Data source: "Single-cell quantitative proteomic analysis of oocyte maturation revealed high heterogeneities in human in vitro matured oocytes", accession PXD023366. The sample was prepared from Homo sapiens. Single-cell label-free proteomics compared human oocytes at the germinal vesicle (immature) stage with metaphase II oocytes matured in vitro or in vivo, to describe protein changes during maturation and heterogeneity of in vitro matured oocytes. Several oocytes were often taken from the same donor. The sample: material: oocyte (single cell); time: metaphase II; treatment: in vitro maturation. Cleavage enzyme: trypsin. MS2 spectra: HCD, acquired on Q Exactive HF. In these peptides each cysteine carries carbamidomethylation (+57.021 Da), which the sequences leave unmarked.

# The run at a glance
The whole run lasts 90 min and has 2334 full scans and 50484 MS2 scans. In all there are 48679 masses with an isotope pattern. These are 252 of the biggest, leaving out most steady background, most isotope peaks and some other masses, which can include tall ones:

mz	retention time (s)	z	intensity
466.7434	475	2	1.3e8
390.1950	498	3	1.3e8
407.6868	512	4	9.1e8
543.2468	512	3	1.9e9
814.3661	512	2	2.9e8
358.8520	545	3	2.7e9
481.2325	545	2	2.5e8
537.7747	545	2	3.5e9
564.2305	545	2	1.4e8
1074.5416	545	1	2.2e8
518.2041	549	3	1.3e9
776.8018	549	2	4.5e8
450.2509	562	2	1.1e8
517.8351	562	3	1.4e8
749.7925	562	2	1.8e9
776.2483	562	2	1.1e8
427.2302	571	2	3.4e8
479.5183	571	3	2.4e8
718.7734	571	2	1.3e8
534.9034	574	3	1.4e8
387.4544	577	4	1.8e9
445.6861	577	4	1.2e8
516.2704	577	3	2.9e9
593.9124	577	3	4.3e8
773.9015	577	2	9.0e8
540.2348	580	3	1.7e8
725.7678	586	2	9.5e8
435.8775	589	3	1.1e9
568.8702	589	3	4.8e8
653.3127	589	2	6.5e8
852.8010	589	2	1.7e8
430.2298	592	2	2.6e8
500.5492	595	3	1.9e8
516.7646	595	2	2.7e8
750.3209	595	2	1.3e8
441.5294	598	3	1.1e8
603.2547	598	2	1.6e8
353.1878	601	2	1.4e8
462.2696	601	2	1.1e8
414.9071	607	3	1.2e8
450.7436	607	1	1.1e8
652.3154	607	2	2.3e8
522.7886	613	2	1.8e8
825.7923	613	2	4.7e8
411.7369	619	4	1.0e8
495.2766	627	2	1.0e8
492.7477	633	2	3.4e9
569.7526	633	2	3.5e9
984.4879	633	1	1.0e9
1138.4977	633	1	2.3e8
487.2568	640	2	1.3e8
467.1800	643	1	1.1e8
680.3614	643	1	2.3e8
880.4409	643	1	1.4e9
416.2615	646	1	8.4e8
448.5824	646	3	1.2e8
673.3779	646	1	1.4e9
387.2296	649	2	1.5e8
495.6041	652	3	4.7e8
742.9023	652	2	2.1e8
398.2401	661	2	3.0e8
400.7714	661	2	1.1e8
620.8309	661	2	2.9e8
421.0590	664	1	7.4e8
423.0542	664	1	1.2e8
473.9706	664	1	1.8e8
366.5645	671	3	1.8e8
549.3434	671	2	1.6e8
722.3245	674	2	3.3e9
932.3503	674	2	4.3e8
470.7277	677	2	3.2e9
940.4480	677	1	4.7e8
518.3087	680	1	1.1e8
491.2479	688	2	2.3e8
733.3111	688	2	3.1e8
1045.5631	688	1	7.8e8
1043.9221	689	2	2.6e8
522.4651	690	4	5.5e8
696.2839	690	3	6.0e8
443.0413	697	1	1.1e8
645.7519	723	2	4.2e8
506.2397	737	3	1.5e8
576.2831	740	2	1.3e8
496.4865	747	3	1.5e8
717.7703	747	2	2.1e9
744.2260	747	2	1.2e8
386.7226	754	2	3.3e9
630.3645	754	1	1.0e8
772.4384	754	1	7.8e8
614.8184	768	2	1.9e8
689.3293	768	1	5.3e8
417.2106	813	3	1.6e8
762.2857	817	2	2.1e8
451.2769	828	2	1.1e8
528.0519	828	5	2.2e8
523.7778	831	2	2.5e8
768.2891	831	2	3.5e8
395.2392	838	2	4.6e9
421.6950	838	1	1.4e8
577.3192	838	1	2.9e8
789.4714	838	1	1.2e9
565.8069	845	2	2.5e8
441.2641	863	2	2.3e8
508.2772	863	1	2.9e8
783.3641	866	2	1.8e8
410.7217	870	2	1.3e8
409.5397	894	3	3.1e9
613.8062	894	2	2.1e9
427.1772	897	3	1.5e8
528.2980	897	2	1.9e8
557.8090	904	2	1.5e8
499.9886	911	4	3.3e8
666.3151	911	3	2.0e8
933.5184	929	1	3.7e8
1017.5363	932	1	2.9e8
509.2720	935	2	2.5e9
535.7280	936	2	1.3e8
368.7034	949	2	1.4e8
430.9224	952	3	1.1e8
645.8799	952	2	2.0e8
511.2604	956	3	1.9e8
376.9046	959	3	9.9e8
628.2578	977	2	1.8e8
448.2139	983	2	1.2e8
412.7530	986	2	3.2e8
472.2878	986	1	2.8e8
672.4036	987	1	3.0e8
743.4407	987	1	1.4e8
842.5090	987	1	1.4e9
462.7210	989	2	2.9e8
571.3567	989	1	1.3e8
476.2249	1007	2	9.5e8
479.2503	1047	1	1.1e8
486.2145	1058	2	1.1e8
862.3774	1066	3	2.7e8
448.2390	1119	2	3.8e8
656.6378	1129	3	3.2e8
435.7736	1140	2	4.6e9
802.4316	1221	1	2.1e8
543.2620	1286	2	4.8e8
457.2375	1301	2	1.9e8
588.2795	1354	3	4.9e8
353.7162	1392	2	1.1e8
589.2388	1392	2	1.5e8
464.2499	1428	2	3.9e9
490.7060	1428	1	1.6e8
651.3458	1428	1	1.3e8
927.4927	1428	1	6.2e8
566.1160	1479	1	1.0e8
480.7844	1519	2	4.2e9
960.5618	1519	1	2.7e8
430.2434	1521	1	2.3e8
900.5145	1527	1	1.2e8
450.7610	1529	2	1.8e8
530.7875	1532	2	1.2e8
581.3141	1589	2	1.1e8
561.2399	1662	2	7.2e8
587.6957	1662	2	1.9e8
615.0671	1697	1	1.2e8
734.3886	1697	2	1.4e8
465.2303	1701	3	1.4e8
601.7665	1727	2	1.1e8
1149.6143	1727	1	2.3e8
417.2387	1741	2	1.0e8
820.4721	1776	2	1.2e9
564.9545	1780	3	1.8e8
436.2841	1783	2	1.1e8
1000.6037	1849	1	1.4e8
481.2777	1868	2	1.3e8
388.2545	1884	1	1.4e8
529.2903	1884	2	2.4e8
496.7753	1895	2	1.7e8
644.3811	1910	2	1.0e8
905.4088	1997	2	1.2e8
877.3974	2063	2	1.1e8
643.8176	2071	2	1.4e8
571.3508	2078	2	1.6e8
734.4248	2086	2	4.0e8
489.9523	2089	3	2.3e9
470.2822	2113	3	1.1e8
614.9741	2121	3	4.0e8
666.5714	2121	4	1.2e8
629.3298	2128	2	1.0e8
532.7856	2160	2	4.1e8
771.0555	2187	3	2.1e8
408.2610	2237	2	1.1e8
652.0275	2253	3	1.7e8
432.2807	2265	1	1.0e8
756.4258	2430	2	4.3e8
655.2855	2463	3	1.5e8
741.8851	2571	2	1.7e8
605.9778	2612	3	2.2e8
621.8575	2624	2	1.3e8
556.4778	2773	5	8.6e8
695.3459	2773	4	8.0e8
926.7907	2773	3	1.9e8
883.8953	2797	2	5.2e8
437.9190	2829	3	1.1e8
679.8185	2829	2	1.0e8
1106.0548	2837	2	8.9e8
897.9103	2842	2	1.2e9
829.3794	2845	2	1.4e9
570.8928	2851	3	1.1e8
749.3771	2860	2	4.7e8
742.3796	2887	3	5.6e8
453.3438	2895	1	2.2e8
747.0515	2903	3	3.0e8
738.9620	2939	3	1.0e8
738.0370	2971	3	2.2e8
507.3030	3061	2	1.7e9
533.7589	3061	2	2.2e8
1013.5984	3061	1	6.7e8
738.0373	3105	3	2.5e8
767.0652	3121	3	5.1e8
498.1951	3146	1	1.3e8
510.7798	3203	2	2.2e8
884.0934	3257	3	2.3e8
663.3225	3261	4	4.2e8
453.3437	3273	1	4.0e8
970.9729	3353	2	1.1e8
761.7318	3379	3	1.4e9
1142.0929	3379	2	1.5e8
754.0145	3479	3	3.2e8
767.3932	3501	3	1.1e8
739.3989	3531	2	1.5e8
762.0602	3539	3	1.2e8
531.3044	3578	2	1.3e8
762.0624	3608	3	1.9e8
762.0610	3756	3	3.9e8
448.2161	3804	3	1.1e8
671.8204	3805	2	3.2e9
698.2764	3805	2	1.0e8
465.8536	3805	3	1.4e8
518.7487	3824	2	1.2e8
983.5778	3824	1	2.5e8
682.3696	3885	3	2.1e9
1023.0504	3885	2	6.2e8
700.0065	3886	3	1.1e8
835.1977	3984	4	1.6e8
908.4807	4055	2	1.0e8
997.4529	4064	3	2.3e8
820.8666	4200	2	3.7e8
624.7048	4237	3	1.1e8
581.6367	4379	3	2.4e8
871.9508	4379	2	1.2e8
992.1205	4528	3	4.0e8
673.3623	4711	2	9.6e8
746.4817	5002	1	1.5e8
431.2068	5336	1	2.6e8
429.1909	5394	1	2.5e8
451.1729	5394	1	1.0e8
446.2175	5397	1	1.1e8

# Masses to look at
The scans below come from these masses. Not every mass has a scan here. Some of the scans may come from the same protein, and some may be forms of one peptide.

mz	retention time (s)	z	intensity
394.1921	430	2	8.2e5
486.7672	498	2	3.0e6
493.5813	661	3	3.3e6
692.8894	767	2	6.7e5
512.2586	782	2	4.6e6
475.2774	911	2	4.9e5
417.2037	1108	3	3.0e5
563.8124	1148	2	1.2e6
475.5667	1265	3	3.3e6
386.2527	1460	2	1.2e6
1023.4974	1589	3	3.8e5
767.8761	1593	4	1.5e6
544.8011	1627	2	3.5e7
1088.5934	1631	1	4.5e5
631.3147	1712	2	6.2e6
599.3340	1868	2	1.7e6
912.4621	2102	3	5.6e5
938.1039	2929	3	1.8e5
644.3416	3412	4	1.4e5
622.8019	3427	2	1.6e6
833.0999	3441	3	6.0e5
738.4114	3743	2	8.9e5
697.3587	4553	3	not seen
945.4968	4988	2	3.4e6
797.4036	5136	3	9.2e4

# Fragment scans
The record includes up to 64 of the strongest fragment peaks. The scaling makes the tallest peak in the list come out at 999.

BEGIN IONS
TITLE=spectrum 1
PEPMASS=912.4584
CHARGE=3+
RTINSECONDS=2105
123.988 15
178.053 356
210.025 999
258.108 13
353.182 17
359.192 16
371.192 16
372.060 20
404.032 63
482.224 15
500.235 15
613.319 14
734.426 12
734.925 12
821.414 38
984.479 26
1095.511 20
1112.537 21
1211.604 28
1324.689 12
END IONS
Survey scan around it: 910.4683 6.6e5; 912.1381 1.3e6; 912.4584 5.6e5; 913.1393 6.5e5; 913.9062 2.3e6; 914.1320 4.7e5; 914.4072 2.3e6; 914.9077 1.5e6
Likeliest peptide: QLELENLQASYEDLKAQSQEEIR as its M+1 isotope (0.45); else another sequence or form (0.55)
Ions assigned:
353.182 → b3-H2O
371.192 → b3
613.319 → b5

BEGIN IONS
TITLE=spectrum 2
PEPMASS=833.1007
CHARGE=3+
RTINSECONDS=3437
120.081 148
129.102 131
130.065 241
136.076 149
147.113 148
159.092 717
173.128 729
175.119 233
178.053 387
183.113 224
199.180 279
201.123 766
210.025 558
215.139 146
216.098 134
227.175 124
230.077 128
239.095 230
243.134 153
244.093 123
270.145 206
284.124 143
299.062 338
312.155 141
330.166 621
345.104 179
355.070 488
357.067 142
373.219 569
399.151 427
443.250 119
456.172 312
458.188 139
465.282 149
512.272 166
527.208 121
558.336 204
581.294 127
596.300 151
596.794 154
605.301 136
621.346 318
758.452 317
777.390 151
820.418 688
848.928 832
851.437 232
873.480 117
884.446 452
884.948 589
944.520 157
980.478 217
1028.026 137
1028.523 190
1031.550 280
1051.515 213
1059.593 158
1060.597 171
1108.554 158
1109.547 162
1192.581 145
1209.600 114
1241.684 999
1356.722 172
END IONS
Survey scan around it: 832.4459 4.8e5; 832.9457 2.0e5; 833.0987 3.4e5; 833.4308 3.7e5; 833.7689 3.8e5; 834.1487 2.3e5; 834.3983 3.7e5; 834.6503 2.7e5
Likeliest peptide: SLELSSLAGPGEDPLSADSLGKPTR (0.99)
Ions assigned:
1241.684 → y12
848.928 → y17(2+)
201.123 → b2
173.128 → a2
820.418 → y16(2+)
330.166 → b3
884.948 → y18(2+) iso1
373.219 → y3
884.446 → y18(2+)
399.151 → int. PGED
621.346 → y12(2+)
758.452 → y7
1031.550 → y10
175.119 → y1
183.113 → b2-H2O
558.336 → y5
1028.523 → y21(2+) iso1
1356.722 → y13
512.272 → b5-H2O
944.520 → y9
243.134 → int. LE
215.139 → int. LE-CO
284.124 → int. PGE
312.155 → b3-H2O
1028.026 → y21(2+)
443.250 → b4
873.480 → y8

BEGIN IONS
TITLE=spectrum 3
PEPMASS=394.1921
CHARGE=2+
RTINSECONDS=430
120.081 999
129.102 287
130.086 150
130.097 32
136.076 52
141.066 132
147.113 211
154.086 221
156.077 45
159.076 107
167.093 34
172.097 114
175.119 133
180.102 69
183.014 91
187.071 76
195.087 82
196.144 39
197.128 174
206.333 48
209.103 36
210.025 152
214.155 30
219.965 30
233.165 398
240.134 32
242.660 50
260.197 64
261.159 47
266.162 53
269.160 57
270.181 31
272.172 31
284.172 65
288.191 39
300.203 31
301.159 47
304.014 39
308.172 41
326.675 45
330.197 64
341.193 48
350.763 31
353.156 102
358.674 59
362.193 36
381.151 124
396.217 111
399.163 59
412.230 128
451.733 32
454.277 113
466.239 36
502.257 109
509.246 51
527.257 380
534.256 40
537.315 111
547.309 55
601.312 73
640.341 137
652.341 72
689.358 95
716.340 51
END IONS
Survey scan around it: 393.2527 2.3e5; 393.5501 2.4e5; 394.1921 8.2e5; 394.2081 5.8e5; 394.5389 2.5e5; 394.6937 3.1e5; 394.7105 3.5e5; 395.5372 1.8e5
Likeliest peptide: ADM(+15.99)GHLK (0.80); else another sequence or form (0.20)
Ions assigned:
129.102 → y1-H2O
147.113 → y1
130.086 → y1-NH3
454.277 → y4
537.315 → y5-CH4SO
159.076 → a2
187.071 → b2
601.312 → y5
652.341 → y6-CH4SO
260.197 → y2
358.674 → y6(2+)
269.160 → y5-CH4SO(2+)
716.340 → y6
301.159 → y5(2+)
326.675 → y6-CH4SO(2+)
362.193 → precursor-CH4SO(2+)

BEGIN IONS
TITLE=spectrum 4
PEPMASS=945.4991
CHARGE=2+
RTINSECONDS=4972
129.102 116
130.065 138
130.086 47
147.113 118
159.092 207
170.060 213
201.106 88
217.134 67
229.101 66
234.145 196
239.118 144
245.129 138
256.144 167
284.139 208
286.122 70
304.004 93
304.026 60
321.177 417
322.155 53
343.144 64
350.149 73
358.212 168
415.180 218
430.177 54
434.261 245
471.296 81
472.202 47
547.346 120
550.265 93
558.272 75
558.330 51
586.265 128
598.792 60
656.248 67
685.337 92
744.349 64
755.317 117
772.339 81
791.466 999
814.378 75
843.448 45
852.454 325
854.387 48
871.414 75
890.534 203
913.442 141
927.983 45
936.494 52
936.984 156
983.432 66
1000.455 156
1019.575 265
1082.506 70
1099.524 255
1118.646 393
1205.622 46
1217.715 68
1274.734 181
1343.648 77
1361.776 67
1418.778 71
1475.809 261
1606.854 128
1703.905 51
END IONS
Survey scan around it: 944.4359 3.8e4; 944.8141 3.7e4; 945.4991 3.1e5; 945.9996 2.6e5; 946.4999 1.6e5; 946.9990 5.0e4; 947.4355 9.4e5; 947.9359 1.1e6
Likeliest peptide: WPMGGSGVVEVPFLLSSK (0.99)
Ions assigned:
791.466 → y7
321.177 → y3
1118.646 → y10
852.454 → y17(2+)
1019.575 → y9
1475.809 → y15
1099.524 → b11
434.261 → y4
415.180 → b3
284.139 → b2
159.092 → imm(W)
890.534 → y8
234.145 → y2
1274.734 → y12
358.212 → int. PFL
256.144 → a2
1000.455 → b10
936.984 → precursor-NH3(2+)
245.129 → int. PF
1606.854 → y16
547.346 → y5
147.113 → y1
129.102 → y1-H2O
201.106 → int. PM-CO
471.296 → int. PFLL
772.339 → b8
1343.648 → b13
871.414 → b9
1418.778 → y14
286.122 → int. PMG
1217.715 → y11
1361.776 → y13
217.134 → int. PF-CO
229.101 → int. PM
343.144 → int. PMGG
744.349 → a8
430.177 → int. PMGGS
936.494 → precursor-H2O(2+)
558.330 → int. PFLLS
1703.905 → y17
472.202 → b4
130.086 → y1-NH3
843.448 → y17-H2O(2+)

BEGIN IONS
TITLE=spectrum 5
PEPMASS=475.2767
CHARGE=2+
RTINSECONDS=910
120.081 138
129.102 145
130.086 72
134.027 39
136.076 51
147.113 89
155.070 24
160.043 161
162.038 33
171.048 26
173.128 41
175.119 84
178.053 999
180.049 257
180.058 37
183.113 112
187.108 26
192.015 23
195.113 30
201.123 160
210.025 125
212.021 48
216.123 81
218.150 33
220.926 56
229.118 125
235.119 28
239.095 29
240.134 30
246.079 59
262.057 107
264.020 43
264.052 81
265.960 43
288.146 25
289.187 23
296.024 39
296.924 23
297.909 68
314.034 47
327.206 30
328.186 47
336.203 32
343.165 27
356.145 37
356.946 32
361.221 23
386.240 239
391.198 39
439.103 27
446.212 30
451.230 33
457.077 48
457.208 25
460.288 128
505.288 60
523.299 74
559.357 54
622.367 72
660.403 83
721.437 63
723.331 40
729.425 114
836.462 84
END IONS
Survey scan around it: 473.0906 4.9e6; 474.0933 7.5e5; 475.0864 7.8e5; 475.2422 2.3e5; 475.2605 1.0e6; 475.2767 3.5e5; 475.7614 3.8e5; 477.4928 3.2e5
Likeliest peptide: LDVVHPAAK (0.99)
Ions assigned:
386.240 → y4
201.123 → a2
129.102 → y1-H2O
229.118 → b2
147.113 → y1
836.462 → y8
523.299 → y5
130.086 → y1-NH3
622.367 → y6
721.437 → y7
328.186 → b3
218.150 → y2
451.230 → int. DVVH
336.203 → int. VVH
240.134 → int. PAA
289.187 → y3
361.221 → y7(2+)

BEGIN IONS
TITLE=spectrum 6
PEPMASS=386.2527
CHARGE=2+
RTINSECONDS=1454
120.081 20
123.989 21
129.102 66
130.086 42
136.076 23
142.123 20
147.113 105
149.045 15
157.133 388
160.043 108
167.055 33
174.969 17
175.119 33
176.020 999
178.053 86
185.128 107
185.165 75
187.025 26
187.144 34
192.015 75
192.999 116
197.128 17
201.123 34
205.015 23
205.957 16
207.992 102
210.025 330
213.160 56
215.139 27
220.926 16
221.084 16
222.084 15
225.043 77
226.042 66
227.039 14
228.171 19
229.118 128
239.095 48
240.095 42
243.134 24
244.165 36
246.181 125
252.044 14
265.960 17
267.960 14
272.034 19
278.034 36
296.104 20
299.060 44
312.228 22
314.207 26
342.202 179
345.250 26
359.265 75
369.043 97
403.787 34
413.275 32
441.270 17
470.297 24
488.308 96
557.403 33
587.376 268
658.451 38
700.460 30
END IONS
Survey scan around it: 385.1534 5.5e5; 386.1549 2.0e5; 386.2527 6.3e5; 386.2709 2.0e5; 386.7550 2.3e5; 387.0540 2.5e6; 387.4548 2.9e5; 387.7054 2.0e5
Likeliest peptide: ALEVLVK (0.55); else LLGEIVK (0.35); else ALVELVK (0.10)
Ions assigned (first sequence):
157.133 → a2
587.376 → y5
342.202 → int. LEV
246.181 → y2
185.128 → b2
147.113 → y1
359.265 → y3
129.102 → y1-H2O
130.086 → y1-NH3
700.460 → y6
312.228 → int. VLV
228.171 → y2-H2O
441.270 → int. EVLV

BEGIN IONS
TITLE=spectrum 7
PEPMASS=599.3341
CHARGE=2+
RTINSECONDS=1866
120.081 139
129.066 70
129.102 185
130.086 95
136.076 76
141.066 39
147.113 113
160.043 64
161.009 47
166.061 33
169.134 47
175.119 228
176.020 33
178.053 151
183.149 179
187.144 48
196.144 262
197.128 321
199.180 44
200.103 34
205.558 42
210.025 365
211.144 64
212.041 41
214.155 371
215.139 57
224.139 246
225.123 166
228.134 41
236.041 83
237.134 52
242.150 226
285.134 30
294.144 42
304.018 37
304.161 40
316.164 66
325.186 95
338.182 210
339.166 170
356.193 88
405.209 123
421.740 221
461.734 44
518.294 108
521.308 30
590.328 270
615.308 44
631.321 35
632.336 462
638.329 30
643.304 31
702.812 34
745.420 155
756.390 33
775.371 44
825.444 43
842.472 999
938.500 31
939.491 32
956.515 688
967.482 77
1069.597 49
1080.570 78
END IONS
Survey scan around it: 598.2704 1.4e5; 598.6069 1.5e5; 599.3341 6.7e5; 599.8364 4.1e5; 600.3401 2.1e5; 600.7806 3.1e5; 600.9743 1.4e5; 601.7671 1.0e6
Likeliest peptide: QLNPINLTER (0.99)
Ions assigned:
842.472 → y7
956.515 → y8
632.336 → y5
214.155 → a2
197.128 → int. LT-H2O
590.328 → precursor-H2O(2+)
224.139 → b2-H2O
175.119 → y1
242.150 → b2
421.740 → y7(2+)
338.182 → b3-H2O
183.149 → int. PI-CO
339.166 → b3-NH3
225.123 → b2-NH3
745.420 → y6
405.209 → y3
518.294 → y4
325.186 → int. LNP
356.193 → b3
211.144 → int. PI
215.139 → int. LT
1069.597 → y9
187.144 → int. LT-CO
615.308 → y5-NH3
825.444 → y7-NH3
228.134 → int. LN
304.161 → y2
939.491 → y8-NH3
938.500 → y8-H2O

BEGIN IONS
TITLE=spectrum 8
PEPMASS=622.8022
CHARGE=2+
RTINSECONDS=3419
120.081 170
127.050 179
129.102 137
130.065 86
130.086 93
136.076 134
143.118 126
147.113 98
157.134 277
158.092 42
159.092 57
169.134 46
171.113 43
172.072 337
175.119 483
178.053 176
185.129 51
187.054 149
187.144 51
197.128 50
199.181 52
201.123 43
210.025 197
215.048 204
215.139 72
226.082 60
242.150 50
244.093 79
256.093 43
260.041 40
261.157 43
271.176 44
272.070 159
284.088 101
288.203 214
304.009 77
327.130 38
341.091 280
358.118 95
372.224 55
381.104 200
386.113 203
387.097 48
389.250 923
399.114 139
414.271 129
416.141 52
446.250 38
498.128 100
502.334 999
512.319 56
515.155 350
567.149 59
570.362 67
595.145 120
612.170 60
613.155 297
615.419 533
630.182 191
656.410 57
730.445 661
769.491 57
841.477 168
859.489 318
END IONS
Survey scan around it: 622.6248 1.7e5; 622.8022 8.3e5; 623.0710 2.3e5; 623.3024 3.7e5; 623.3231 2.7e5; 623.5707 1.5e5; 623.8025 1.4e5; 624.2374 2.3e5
Likeliest peptide: unidentified

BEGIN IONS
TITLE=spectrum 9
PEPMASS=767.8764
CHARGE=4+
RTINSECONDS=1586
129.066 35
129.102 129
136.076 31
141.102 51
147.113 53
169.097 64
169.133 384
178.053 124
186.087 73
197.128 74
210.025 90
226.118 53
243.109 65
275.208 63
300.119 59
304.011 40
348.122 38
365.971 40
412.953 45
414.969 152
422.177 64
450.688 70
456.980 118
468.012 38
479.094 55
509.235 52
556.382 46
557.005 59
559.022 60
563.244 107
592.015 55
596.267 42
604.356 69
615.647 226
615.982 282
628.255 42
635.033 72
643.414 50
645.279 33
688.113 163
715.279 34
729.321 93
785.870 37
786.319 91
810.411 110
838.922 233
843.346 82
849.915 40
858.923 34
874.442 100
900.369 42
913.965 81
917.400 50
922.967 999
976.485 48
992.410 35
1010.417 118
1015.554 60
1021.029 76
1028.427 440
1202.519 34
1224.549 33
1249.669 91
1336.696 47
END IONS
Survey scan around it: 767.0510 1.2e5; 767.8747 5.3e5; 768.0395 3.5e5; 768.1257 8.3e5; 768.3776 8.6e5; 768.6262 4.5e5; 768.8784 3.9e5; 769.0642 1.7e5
Likeliest peptide: SPDPSGSSAGGQPVPAGPGESPHGWESPALKK (0.98)
Ions assigned:
922.967 → y18(2+)
1028.427 → b12
169.133 → int. PV-CO
615.982 → y18(3+) iso1
838.922 → y16(2+)
615.647 → y18(3+)
129.102 → y1-H2O
1010.417 → b12-H2O
810.411 → y15(2+)
874.442 → y17(2+)
786.319 → b9
1249.669 → y11
843.346 → b10
913.965 → y18-H2O(2+)
1021.029 → y20(2+)
197.128 → int. PV
186.087 → int. GQ
243.109 → int. GGQ
169.097 → int. PA
275.208 → y2
1015.554 → y9
300.119 → b3
226.118 → int. QP
147.113 → y1
509.235 → int. PAGPGE
141.102 → int. PA-CO
643.414 → y6
1336.696 → y12
556.382 → y5
628.255 → b7
900.369 → b11
129.066 → int. AG
1224.549 → b14

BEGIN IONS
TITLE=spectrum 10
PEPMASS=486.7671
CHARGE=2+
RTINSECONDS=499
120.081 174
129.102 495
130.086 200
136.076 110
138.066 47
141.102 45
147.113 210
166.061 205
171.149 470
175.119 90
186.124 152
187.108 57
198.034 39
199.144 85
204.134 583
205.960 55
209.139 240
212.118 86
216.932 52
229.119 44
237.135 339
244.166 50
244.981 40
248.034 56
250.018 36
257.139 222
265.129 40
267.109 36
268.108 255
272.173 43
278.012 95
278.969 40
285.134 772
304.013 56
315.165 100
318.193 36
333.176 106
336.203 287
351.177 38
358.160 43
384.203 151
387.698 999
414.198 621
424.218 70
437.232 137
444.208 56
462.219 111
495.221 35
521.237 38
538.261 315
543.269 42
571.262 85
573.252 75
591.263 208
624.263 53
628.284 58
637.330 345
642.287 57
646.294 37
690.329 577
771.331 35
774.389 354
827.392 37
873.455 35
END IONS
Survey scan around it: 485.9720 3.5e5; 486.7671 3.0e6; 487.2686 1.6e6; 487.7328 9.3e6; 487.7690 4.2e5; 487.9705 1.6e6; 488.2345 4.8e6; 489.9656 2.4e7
Likeliest peptide: VVHVNGYGK (0.99)
Ions assigned:
387.698 → y7(2+)
204.134 → y2
129.102 → y1-H2O
171.149 → a2
774.389 → y7
637.330 → y6
237.135 → int. VH
538.261 → y5
336.203 → b3
209.139 → int. VH-CO
147.113 → y1
130.086 → y1-NH3
186.124 → y2-H2O
437.232 → y8(2+)
136.076 → imm(Y)
199.144 → b2
424.218 → y4
187.108 → y2-NH3
521.237 → y5-NH3
351.177 → int. HVN
318.193 → b3-H2O
873.455 → y8

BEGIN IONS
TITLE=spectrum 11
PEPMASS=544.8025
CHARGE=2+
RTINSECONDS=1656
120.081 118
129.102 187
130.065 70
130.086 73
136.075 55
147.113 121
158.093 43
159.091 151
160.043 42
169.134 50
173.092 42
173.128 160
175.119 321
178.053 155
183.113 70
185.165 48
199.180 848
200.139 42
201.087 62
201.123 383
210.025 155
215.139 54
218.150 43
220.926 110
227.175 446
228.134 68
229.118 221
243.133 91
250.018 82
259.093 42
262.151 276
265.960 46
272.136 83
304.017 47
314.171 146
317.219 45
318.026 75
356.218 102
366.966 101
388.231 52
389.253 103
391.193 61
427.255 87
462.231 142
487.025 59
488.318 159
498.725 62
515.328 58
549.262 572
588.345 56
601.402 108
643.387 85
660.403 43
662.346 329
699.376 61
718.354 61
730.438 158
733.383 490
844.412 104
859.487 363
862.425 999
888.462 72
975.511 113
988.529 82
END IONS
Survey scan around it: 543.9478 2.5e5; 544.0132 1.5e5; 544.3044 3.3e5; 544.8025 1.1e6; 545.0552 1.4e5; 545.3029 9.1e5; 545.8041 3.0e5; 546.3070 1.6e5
Likeliest peptide: LLEALSAESR (0.99)
Ions assigned:
862.425 → y8
199.180 → a2
549.262 → y5
733.383 → y7
227.175 → b2
201.123 → int. LS
662.346 → y6
175.119 → y1
262.151 → y2
173.128 → int. LS-CO
314.171 → int. LEA
462.231 → y4
975.511 → y9
844.412 → y8-H2O
356.218 → b3
243.133 → int. LE
427.255 → b4
183.113 → int. LS-H2O
201.087 → int. EA
391.193 → y3
215.139 → int. LE-CO
158.093 → y1-NH3
173.092 → int. EA-CO

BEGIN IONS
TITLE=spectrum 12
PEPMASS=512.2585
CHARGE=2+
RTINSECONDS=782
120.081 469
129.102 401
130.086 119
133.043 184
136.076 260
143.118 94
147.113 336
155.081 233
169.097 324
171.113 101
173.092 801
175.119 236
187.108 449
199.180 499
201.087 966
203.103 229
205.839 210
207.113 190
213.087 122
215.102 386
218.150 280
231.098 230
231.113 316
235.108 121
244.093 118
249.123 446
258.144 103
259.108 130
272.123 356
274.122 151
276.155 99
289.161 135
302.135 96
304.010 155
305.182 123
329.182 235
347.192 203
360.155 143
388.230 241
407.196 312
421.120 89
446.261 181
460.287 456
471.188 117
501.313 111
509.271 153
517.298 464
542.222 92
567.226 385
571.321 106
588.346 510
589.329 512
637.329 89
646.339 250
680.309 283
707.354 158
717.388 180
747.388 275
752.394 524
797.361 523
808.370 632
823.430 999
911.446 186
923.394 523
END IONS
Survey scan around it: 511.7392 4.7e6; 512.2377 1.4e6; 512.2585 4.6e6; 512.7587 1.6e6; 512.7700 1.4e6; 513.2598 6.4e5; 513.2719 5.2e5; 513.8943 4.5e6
Likeliest peptide: AEAYESVVR (0.95)
Ions assigned:
823.430 → y7
201.087 → b2
173.092 → a2
752.394 → y6
589.329 → y5
460.287 → y4
272.123 → b3
136.076 → imm(Y)
175.119 → y1
571.321 → y5-H2O
Probable second peptide in the scan: VDGALCMEK/2 at m/z 511.74, with y1 147.113, b2 215.102, y2 276.155, y3 407.196, y4 567.226, y5 680.309, y7 808.370, y8 923.394

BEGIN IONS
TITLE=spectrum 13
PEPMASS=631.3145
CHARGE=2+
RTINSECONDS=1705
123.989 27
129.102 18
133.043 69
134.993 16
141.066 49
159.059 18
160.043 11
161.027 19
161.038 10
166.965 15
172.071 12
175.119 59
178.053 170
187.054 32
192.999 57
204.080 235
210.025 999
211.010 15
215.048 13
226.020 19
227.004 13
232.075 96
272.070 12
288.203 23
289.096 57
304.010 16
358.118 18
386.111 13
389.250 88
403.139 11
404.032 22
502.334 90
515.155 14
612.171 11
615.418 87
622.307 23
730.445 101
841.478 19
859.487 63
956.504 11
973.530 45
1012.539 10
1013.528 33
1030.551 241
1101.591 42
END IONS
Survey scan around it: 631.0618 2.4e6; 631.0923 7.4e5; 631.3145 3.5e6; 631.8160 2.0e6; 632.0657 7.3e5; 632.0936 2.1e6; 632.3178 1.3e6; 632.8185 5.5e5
Likeliest peptide: CAGNEDIITLR (0.99)
Ions assigned:
1030.551 → y9
204.080 → a2
730.445 → y6
232.075 → b2
502.334 → y4
389.250 → y3
615.418 → y5
133.043 → a1
859.487 → y7
175.119 → y1
289.096 → b3
973.530 → y8
1101.591 → y10
1013.528 → y9-NH3
622.307 → precursor-H2O(2+)
288.203 → y2
841.478 → y7-H2O
515.155 → b5-NH3
386.111 → b4-NH3
172.071 → int. GN
956.504 → y8-NH3
403.139 → b4
1012.539 → y9-H2O

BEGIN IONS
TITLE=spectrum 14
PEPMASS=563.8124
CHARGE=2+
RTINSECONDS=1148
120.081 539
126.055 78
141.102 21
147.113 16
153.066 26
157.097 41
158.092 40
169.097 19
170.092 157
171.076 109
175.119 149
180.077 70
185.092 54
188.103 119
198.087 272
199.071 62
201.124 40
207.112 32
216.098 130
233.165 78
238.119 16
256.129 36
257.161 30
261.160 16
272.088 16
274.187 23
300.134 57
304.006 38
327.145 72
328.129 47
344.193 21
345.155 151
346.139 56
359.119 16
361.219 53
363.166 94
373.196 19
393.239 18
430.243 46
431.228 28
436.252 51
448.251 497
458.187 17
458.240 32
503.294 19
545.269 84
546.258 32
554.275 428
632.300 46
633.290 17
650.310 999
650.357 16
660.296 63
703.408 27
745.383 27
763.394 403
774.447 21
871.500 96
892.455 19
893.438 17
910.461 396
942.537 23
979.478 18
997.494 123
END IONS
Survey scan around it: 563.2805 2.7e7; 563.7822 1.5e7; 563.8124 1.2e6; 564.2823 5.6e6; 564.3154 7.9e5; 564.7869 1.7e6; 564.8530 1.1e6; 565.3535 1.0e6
Likeliest peptide: SPAPASLSLQR (0.90)
Ions assigned:
175.119 → y1
871.500 → y8
185.092 → b2
436.252 → y8(2+)
157.097 → a2
158.092 → y1-NH3
256.129 → b3
703.408 → y6
942.537 → y9
774.447 → y7
503.294 → y4
238.119 → b3-H2O
Probable second peptide in the scan: QSFLSDSSVR/2 at m/z 563.28, with b2 216.098, y2 274.187, y3 361.219, b3 363.166, y4 448.251, y6 650.310, y7 763.394, y8 910.461, y9 997.494

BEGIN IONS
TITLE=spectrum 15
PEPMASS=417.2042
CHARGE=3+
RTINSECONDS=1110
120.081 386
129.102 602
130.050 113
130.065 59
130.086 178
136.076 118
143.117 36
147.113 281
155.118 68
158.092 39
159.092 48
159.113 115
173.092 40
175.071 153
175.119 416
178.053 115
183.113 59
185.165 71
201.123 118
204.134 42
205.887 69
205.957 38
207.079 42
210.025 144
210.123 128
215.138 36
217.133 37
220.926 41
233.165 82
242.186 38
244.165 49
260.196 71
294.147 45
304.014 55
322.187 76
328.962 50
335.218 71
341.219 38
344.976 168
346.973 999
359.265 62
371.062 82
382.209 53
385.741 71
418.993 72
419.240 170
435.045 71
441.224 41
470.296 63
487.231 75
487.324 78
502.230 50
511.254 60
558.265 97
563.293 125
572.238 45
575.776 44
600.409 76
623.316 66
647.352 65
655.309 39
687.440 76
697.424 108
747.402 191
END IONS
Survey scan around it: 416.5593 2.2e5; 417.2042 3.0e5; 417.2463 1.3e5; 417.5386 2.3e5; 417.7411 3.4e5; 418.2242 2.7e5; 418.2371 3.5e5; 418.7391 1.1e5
Likeliest peptide: KGWDAEGSPFR (0.99)
Ions assigned:
175.119 → y1
120.081 → imm(F)
419.240 → y3
210.123 → y3(2+)
563.293 → y5
558.265 → b5
322.187 → y2
487.231 → b4
159.092 → imm(W)
158.092 → y1-NH3
Probable second peptide in the scan: M(+15.99)SLQVIK/2 at m/z 417.74, with y1 147.113, y2 260.196, y3 359.265, y4 487.324, y5 600.409, y6 687.440

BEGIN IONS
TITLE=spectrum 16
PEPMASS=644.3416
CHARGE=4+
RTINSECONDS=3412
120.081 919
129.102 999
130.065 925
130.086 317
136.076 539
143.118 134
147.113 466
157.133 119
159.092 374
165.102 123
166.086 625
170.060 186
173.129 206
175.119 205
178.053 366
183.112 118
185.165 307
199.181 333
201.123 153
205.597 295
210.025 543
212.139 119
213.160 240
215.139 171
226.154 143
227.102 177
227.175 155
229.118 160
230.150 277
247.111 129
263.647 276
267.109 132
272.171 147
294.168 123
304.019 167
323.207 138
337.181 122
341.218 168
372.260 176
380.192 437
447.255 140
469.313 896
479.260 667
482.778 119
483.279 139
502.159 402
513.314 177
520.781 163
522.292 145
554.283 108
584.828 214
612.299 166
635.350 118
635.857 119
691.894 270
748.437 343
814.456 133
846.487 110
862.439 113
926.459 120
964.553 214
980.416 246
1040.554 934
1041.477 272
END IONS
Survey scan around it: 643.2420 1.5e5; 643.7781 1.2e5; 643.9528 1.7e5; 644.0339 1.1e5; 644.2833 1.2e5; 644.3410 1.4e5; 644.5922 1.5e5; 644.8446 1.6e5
Likeliest peptide: EHLVPCEDVLLTKPEGIMQIPR (0.99)
Ions assigned:
1040.554 → y9
479.260 → b4
380.192 → b3
502.159 → int. PCED
748.437 → y13(2+)
691.894 → y12(2+)
980.416 → b8
584.828 → y10(2+)
175.119 → y1
513.314 → y4
520.781 → y9(2+)
272.171 → y2
814.456 → y7
267.109 → b2
635.857 → y11(2+) iso1
635.350 → y11(2+)

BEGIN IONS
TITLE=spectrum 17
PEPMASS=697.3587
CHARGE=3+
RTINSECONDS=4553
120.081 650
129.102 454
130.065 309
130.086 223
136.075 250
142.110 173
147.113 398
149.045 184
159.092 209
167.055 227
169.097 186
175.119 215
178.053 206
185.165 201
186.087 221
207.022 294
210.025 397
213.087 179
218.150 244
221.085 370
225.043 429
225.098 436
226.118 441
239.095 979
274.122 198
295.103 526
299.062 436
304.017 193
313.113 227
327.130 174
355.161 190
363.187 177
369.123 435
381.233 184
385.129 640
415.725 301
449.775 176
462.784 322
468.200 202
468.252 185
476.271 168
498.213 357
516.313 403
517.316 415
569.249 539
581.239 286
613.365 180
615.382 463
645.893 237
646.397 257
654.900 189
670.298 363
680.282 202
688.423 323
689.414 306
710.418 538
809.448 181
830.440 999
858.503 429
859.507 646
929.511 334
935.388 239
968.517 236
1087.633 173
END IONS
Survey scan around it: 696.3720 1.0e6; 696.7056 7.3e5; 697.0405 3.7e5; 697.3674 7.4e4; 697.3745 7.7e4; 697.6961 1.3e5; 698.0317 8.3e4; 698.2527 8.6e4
Likeliest peptide: LCGSYPQELIVPAWITDK (0.90)
Ions assigned:
830.440 → y7
129.102 → y1-H2O
147.113 → y1
929.511 → y8
415.725 → y7(2+)
581.239 → b5
136.075 → imm(Y)
935.388 → b8
130.086 → y1-NH3
159.092 → imm(W)
274.122 → b2
363.187 → y3
476.271 → y4

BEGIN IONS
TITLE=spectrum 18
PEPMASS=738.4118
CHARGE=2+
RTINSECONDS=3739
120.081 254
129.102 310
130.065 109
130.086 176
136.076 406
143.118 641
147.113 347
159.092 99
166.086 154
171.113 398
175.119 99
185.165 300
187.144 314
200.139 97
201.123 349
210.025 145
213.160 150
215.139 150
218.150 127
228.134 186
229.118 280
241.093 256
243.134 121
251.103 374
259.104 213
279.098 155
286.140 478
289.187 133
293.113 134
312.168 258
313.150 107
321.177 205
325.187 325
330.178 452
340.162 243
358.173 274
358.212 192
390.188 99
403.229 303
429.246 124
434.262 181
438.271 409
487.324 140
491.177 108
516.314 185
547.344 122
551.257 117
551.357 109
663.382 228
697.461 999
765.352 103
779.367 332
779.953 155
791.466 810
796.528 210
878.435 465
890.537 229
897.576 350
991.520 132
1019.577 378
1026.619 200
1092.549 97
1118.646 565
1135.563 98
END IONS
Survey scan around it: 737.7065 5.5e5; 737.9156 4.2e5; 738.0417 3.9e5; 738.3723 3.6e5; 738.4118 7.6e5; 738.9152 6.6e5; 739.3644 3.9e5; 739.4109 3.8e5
Against scan 4, this peptide measures about 414.17 Da lighter. Recurring here: scan 4's y1, y3, y4, y5, y7, y8, y9 and y10. Moved by the same mass: scan 4's b8 to 358.173 (b5 here).
Likeliest peptide: GGSGVVEVPFLLSSK (0.99)
Ions assigned:
791.466 → y7
1118.646 → y10
330.178 → a5
1019.577 → y9
147.113 → y1
129.102 → y1-H2O
358.173 → b5
241.093 → b4-H2O
120.081 → imm(F)
340.162 → b5-H2O
890.537 → y8
259.104 → b4
321.177 → y3
358.212 → int. PFL
434.262 → y4
130.086 → y1-NH3
547.344 → y5

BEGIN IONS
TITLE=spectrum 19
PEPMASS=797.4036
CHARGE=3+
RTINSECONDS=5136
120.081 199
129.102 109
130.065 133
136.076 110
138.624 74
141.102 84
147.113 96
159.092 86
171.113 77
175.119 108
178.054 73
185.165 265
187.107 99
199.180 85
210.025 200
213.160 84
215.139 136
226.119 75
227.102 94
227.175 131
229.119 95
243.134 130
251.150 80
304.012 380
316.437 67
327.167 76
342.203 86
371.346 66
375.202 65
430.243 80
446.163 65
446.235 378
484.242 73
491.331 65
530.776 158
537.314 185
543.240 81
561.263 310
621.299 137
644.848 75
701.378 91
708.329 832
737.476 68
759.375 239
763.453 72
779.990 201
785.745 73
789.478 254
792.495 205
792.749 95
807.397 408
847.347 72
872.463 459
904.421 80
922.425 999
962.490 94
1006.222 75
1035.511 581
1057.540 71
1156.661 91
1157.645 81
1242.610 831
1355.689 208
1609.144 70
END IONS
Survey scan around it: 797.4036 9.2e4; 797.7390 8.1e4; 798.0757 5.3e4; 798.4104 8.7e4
Likeliest peptide: Q(-17.03)APQTIHLPSGEILDVFDAAER (0.35); else QAPQ(-17.03)TIHLPSGEILDVFDAAER (0.35); else another sequence or form (0.30)
The peaks do not settle the modification site.
Ions assigned (first sequence):
922.425 → y8
708.329 → y6
1242.610 → b12
1035.511 → y9
872.463 → b8
807.397 → y7
446.235 → y4
561.263 → y5
759.375 → b7
1355.689 → b13
120.081 → imm(F)
215.139 → int. TI
227.175 → int. IL
243.134 → int. EI
175.119 → y1
229.119 → int. LD
342.203 → int. ILD
199.180 → int. IL-CO
904.421 → y8-H2O
251.150 → int. IH
327.167 → int. PQT
226.119 → int. PQ
484.242 → int. PSGEI
375.202 → y3

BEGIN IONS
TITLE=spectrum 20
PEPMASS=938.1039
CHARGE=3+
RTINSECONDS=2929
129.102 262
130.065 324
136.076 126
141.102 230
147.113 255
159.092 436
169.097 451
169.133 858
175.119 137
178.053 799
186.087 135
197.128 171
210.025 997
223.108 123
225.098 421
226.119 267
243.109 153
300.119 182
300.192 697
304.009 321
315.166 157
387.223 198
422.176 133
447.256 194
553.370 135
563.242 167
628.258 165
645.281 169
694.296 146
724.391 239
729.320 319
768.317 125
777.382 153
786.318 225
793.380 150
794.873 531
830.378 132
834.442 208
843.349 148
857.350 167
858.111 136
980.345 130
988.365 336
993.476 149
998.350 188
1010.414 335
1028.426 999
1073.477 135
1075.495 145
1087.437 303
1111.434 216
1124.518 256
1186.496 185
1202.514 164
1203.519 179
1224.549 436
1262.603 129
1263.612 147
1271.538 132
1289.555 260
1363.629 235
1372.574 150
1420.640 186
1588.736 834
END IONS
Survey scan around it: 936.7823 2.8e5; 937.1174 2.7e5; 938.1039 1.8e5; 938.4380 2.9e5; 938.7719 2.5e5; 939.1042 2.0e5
Compared with scan 9, this peptide measures about 256.19 Da lighter. Recurring here: that scan's b3, b7, b10, b12 and b14. Shifted by that mass, divided by the ion's charge: scan 9's y5 to 300.192 (y3 here), y6 to 387.223 (y4 here), y11 to 993.476 (y9 here), y18(2+) to 794.873 (y16(2+) here).
Likeliest peptide: SPDPSGSSAGGQPVPAGPGESPHGWESPAL (0.90)
Ions assigned:
1028.426 → b12
1588.736 → y16
300.192 → y3
794.873 → y16(2+)
1224.549 → b14
159.092 → imm(W)
1010.414 → b12-H2O
226.119 → int. PAG
1363.629 → y13
387.223 → y4
1420.640 → y14
300.119 → b3
628.258 → b7
243.109 → int. GGQ
993.476 → y9
843.349 → b10
694.296 → int. PHGWES
186.087 → int. AGG
768.317 → b9-H2O

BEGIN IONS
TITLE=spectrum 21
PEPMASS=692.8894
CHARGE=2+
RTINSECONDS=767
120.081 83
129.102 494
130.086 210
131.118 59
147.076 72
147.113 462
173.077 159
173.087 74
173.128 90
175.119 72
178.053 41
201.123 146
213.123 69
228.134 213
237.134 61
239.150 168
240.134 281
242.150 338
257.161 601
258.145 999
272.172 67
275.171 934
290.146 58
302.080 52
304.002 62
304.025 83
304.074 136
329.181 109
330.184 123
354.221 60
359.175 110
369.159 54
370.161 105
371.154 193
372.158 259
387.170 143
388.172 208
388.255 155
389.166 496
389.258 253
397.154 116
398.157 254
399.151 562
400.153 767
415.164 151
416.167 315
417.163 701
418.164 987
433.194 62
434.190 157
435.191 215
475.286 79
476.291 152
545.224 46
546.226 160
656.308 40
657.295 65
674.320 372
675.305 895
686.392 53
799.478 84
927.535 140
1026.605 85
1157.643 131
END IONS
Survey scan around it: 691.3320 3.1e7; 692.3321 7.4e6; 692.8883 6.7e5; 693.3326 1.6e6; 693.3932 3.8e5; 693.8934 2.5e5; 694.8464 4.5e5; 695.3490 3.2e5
Likeliest peptide: VQMVQLQSAKPR (0.90)
Ions assigned:
228.134 → b2
927.535 → y8
1157.643 → y10
359.175 → b3
1026.605 → y9
799.478 → y7
175.119 → y1
272.172 → y2
686.392 → y6

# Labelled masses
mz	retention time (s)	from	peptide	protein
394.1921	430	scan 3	ADM(+15.99)GHLK (uncertain)	PCNA, if the peptide is right
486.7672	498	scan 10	VVHVNGYGK	DLD
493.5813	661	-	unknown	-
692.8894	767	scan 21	VQMVQLQSAKPR	PATL2
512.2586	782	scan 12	AEAYESVVR	PATL2
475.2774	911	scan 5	LDVVHPAAK	CCT7
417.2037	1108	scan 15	KGWDAEGSPFR	NUDCD3
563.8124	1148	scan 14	SPAPASLSLQR	ASTL
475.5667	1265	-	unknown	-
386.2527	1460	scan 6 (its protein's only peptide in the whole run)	ALEVLVK (uncertain)	DDX55, if the peptide is right (rests on one peptide)
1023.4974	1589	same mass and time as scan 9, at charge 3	SPDPSGSSAGGQPVPAGPGESPHGWESPALKK	ASTL
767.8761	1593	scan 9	SPDPSGSSAGGQPVPAGPGESPHGWESPALKK	ASTL
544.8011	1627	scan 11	LLEALSAESR	ASTL
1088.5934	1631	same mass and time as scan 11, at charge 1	LLEALSAESR	ASTL
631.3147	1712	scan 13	CAGNEDIITLR	PCNA
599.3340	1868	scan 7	QLNPINLTER	RTCA
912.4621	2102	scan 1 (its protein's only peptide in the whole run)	QLELENLQASYEDLKAQSQEEIR as its M+1 isotope (only a guess)	PCNT, if the peptide is right (rests on one peptide)
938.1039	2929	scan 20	SPDPSGSSAGGQPVPAGPGESPHGWESPAL	ASTL
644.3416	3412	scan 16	EHLVPCEDVLLTKPEGIMQIPR	OVCH1
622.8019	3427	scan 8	unknown	-
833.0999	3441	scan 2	SLELSSLAGPGEDPLSADSLGKPTR	MTMR3
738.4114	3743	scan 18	GGSGVVEVPFLLSSK	ASTL
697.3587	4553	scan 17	LCGSYPQELIVPAWITDK	MTMR3
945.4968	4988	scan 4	WPMGGSGVVEVPFLLSSK	ASTL
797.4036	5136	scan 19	Q(-17.03)APQTIHLPSGEILDVFDAAER (only a guess)	ACO1, if the peptide is right

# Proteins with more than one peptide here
- Scans 2 and 17: 2 peptides of Phosphatidylinositol-3,5-bisphosphate 3-phosphatase MTMR3 (MTMR3, Q13615). These scans cover residues 187-204 and 647-671 of its 1198 residues.
- Scans 4, 9, 11, 14, 18 and 20: 6 peptides of Astacin-like metalloendopeptidase (ASTL, Q6HA08). These scans cover residues 94-111 and 301-353 of its 431 residues.
- Scans 12 and 21: 2 peptides of Protein PAT1 homolog 2 (PATL2, C9JE40). These scans cover residues 201-212 and 254-262 of its 543 residues.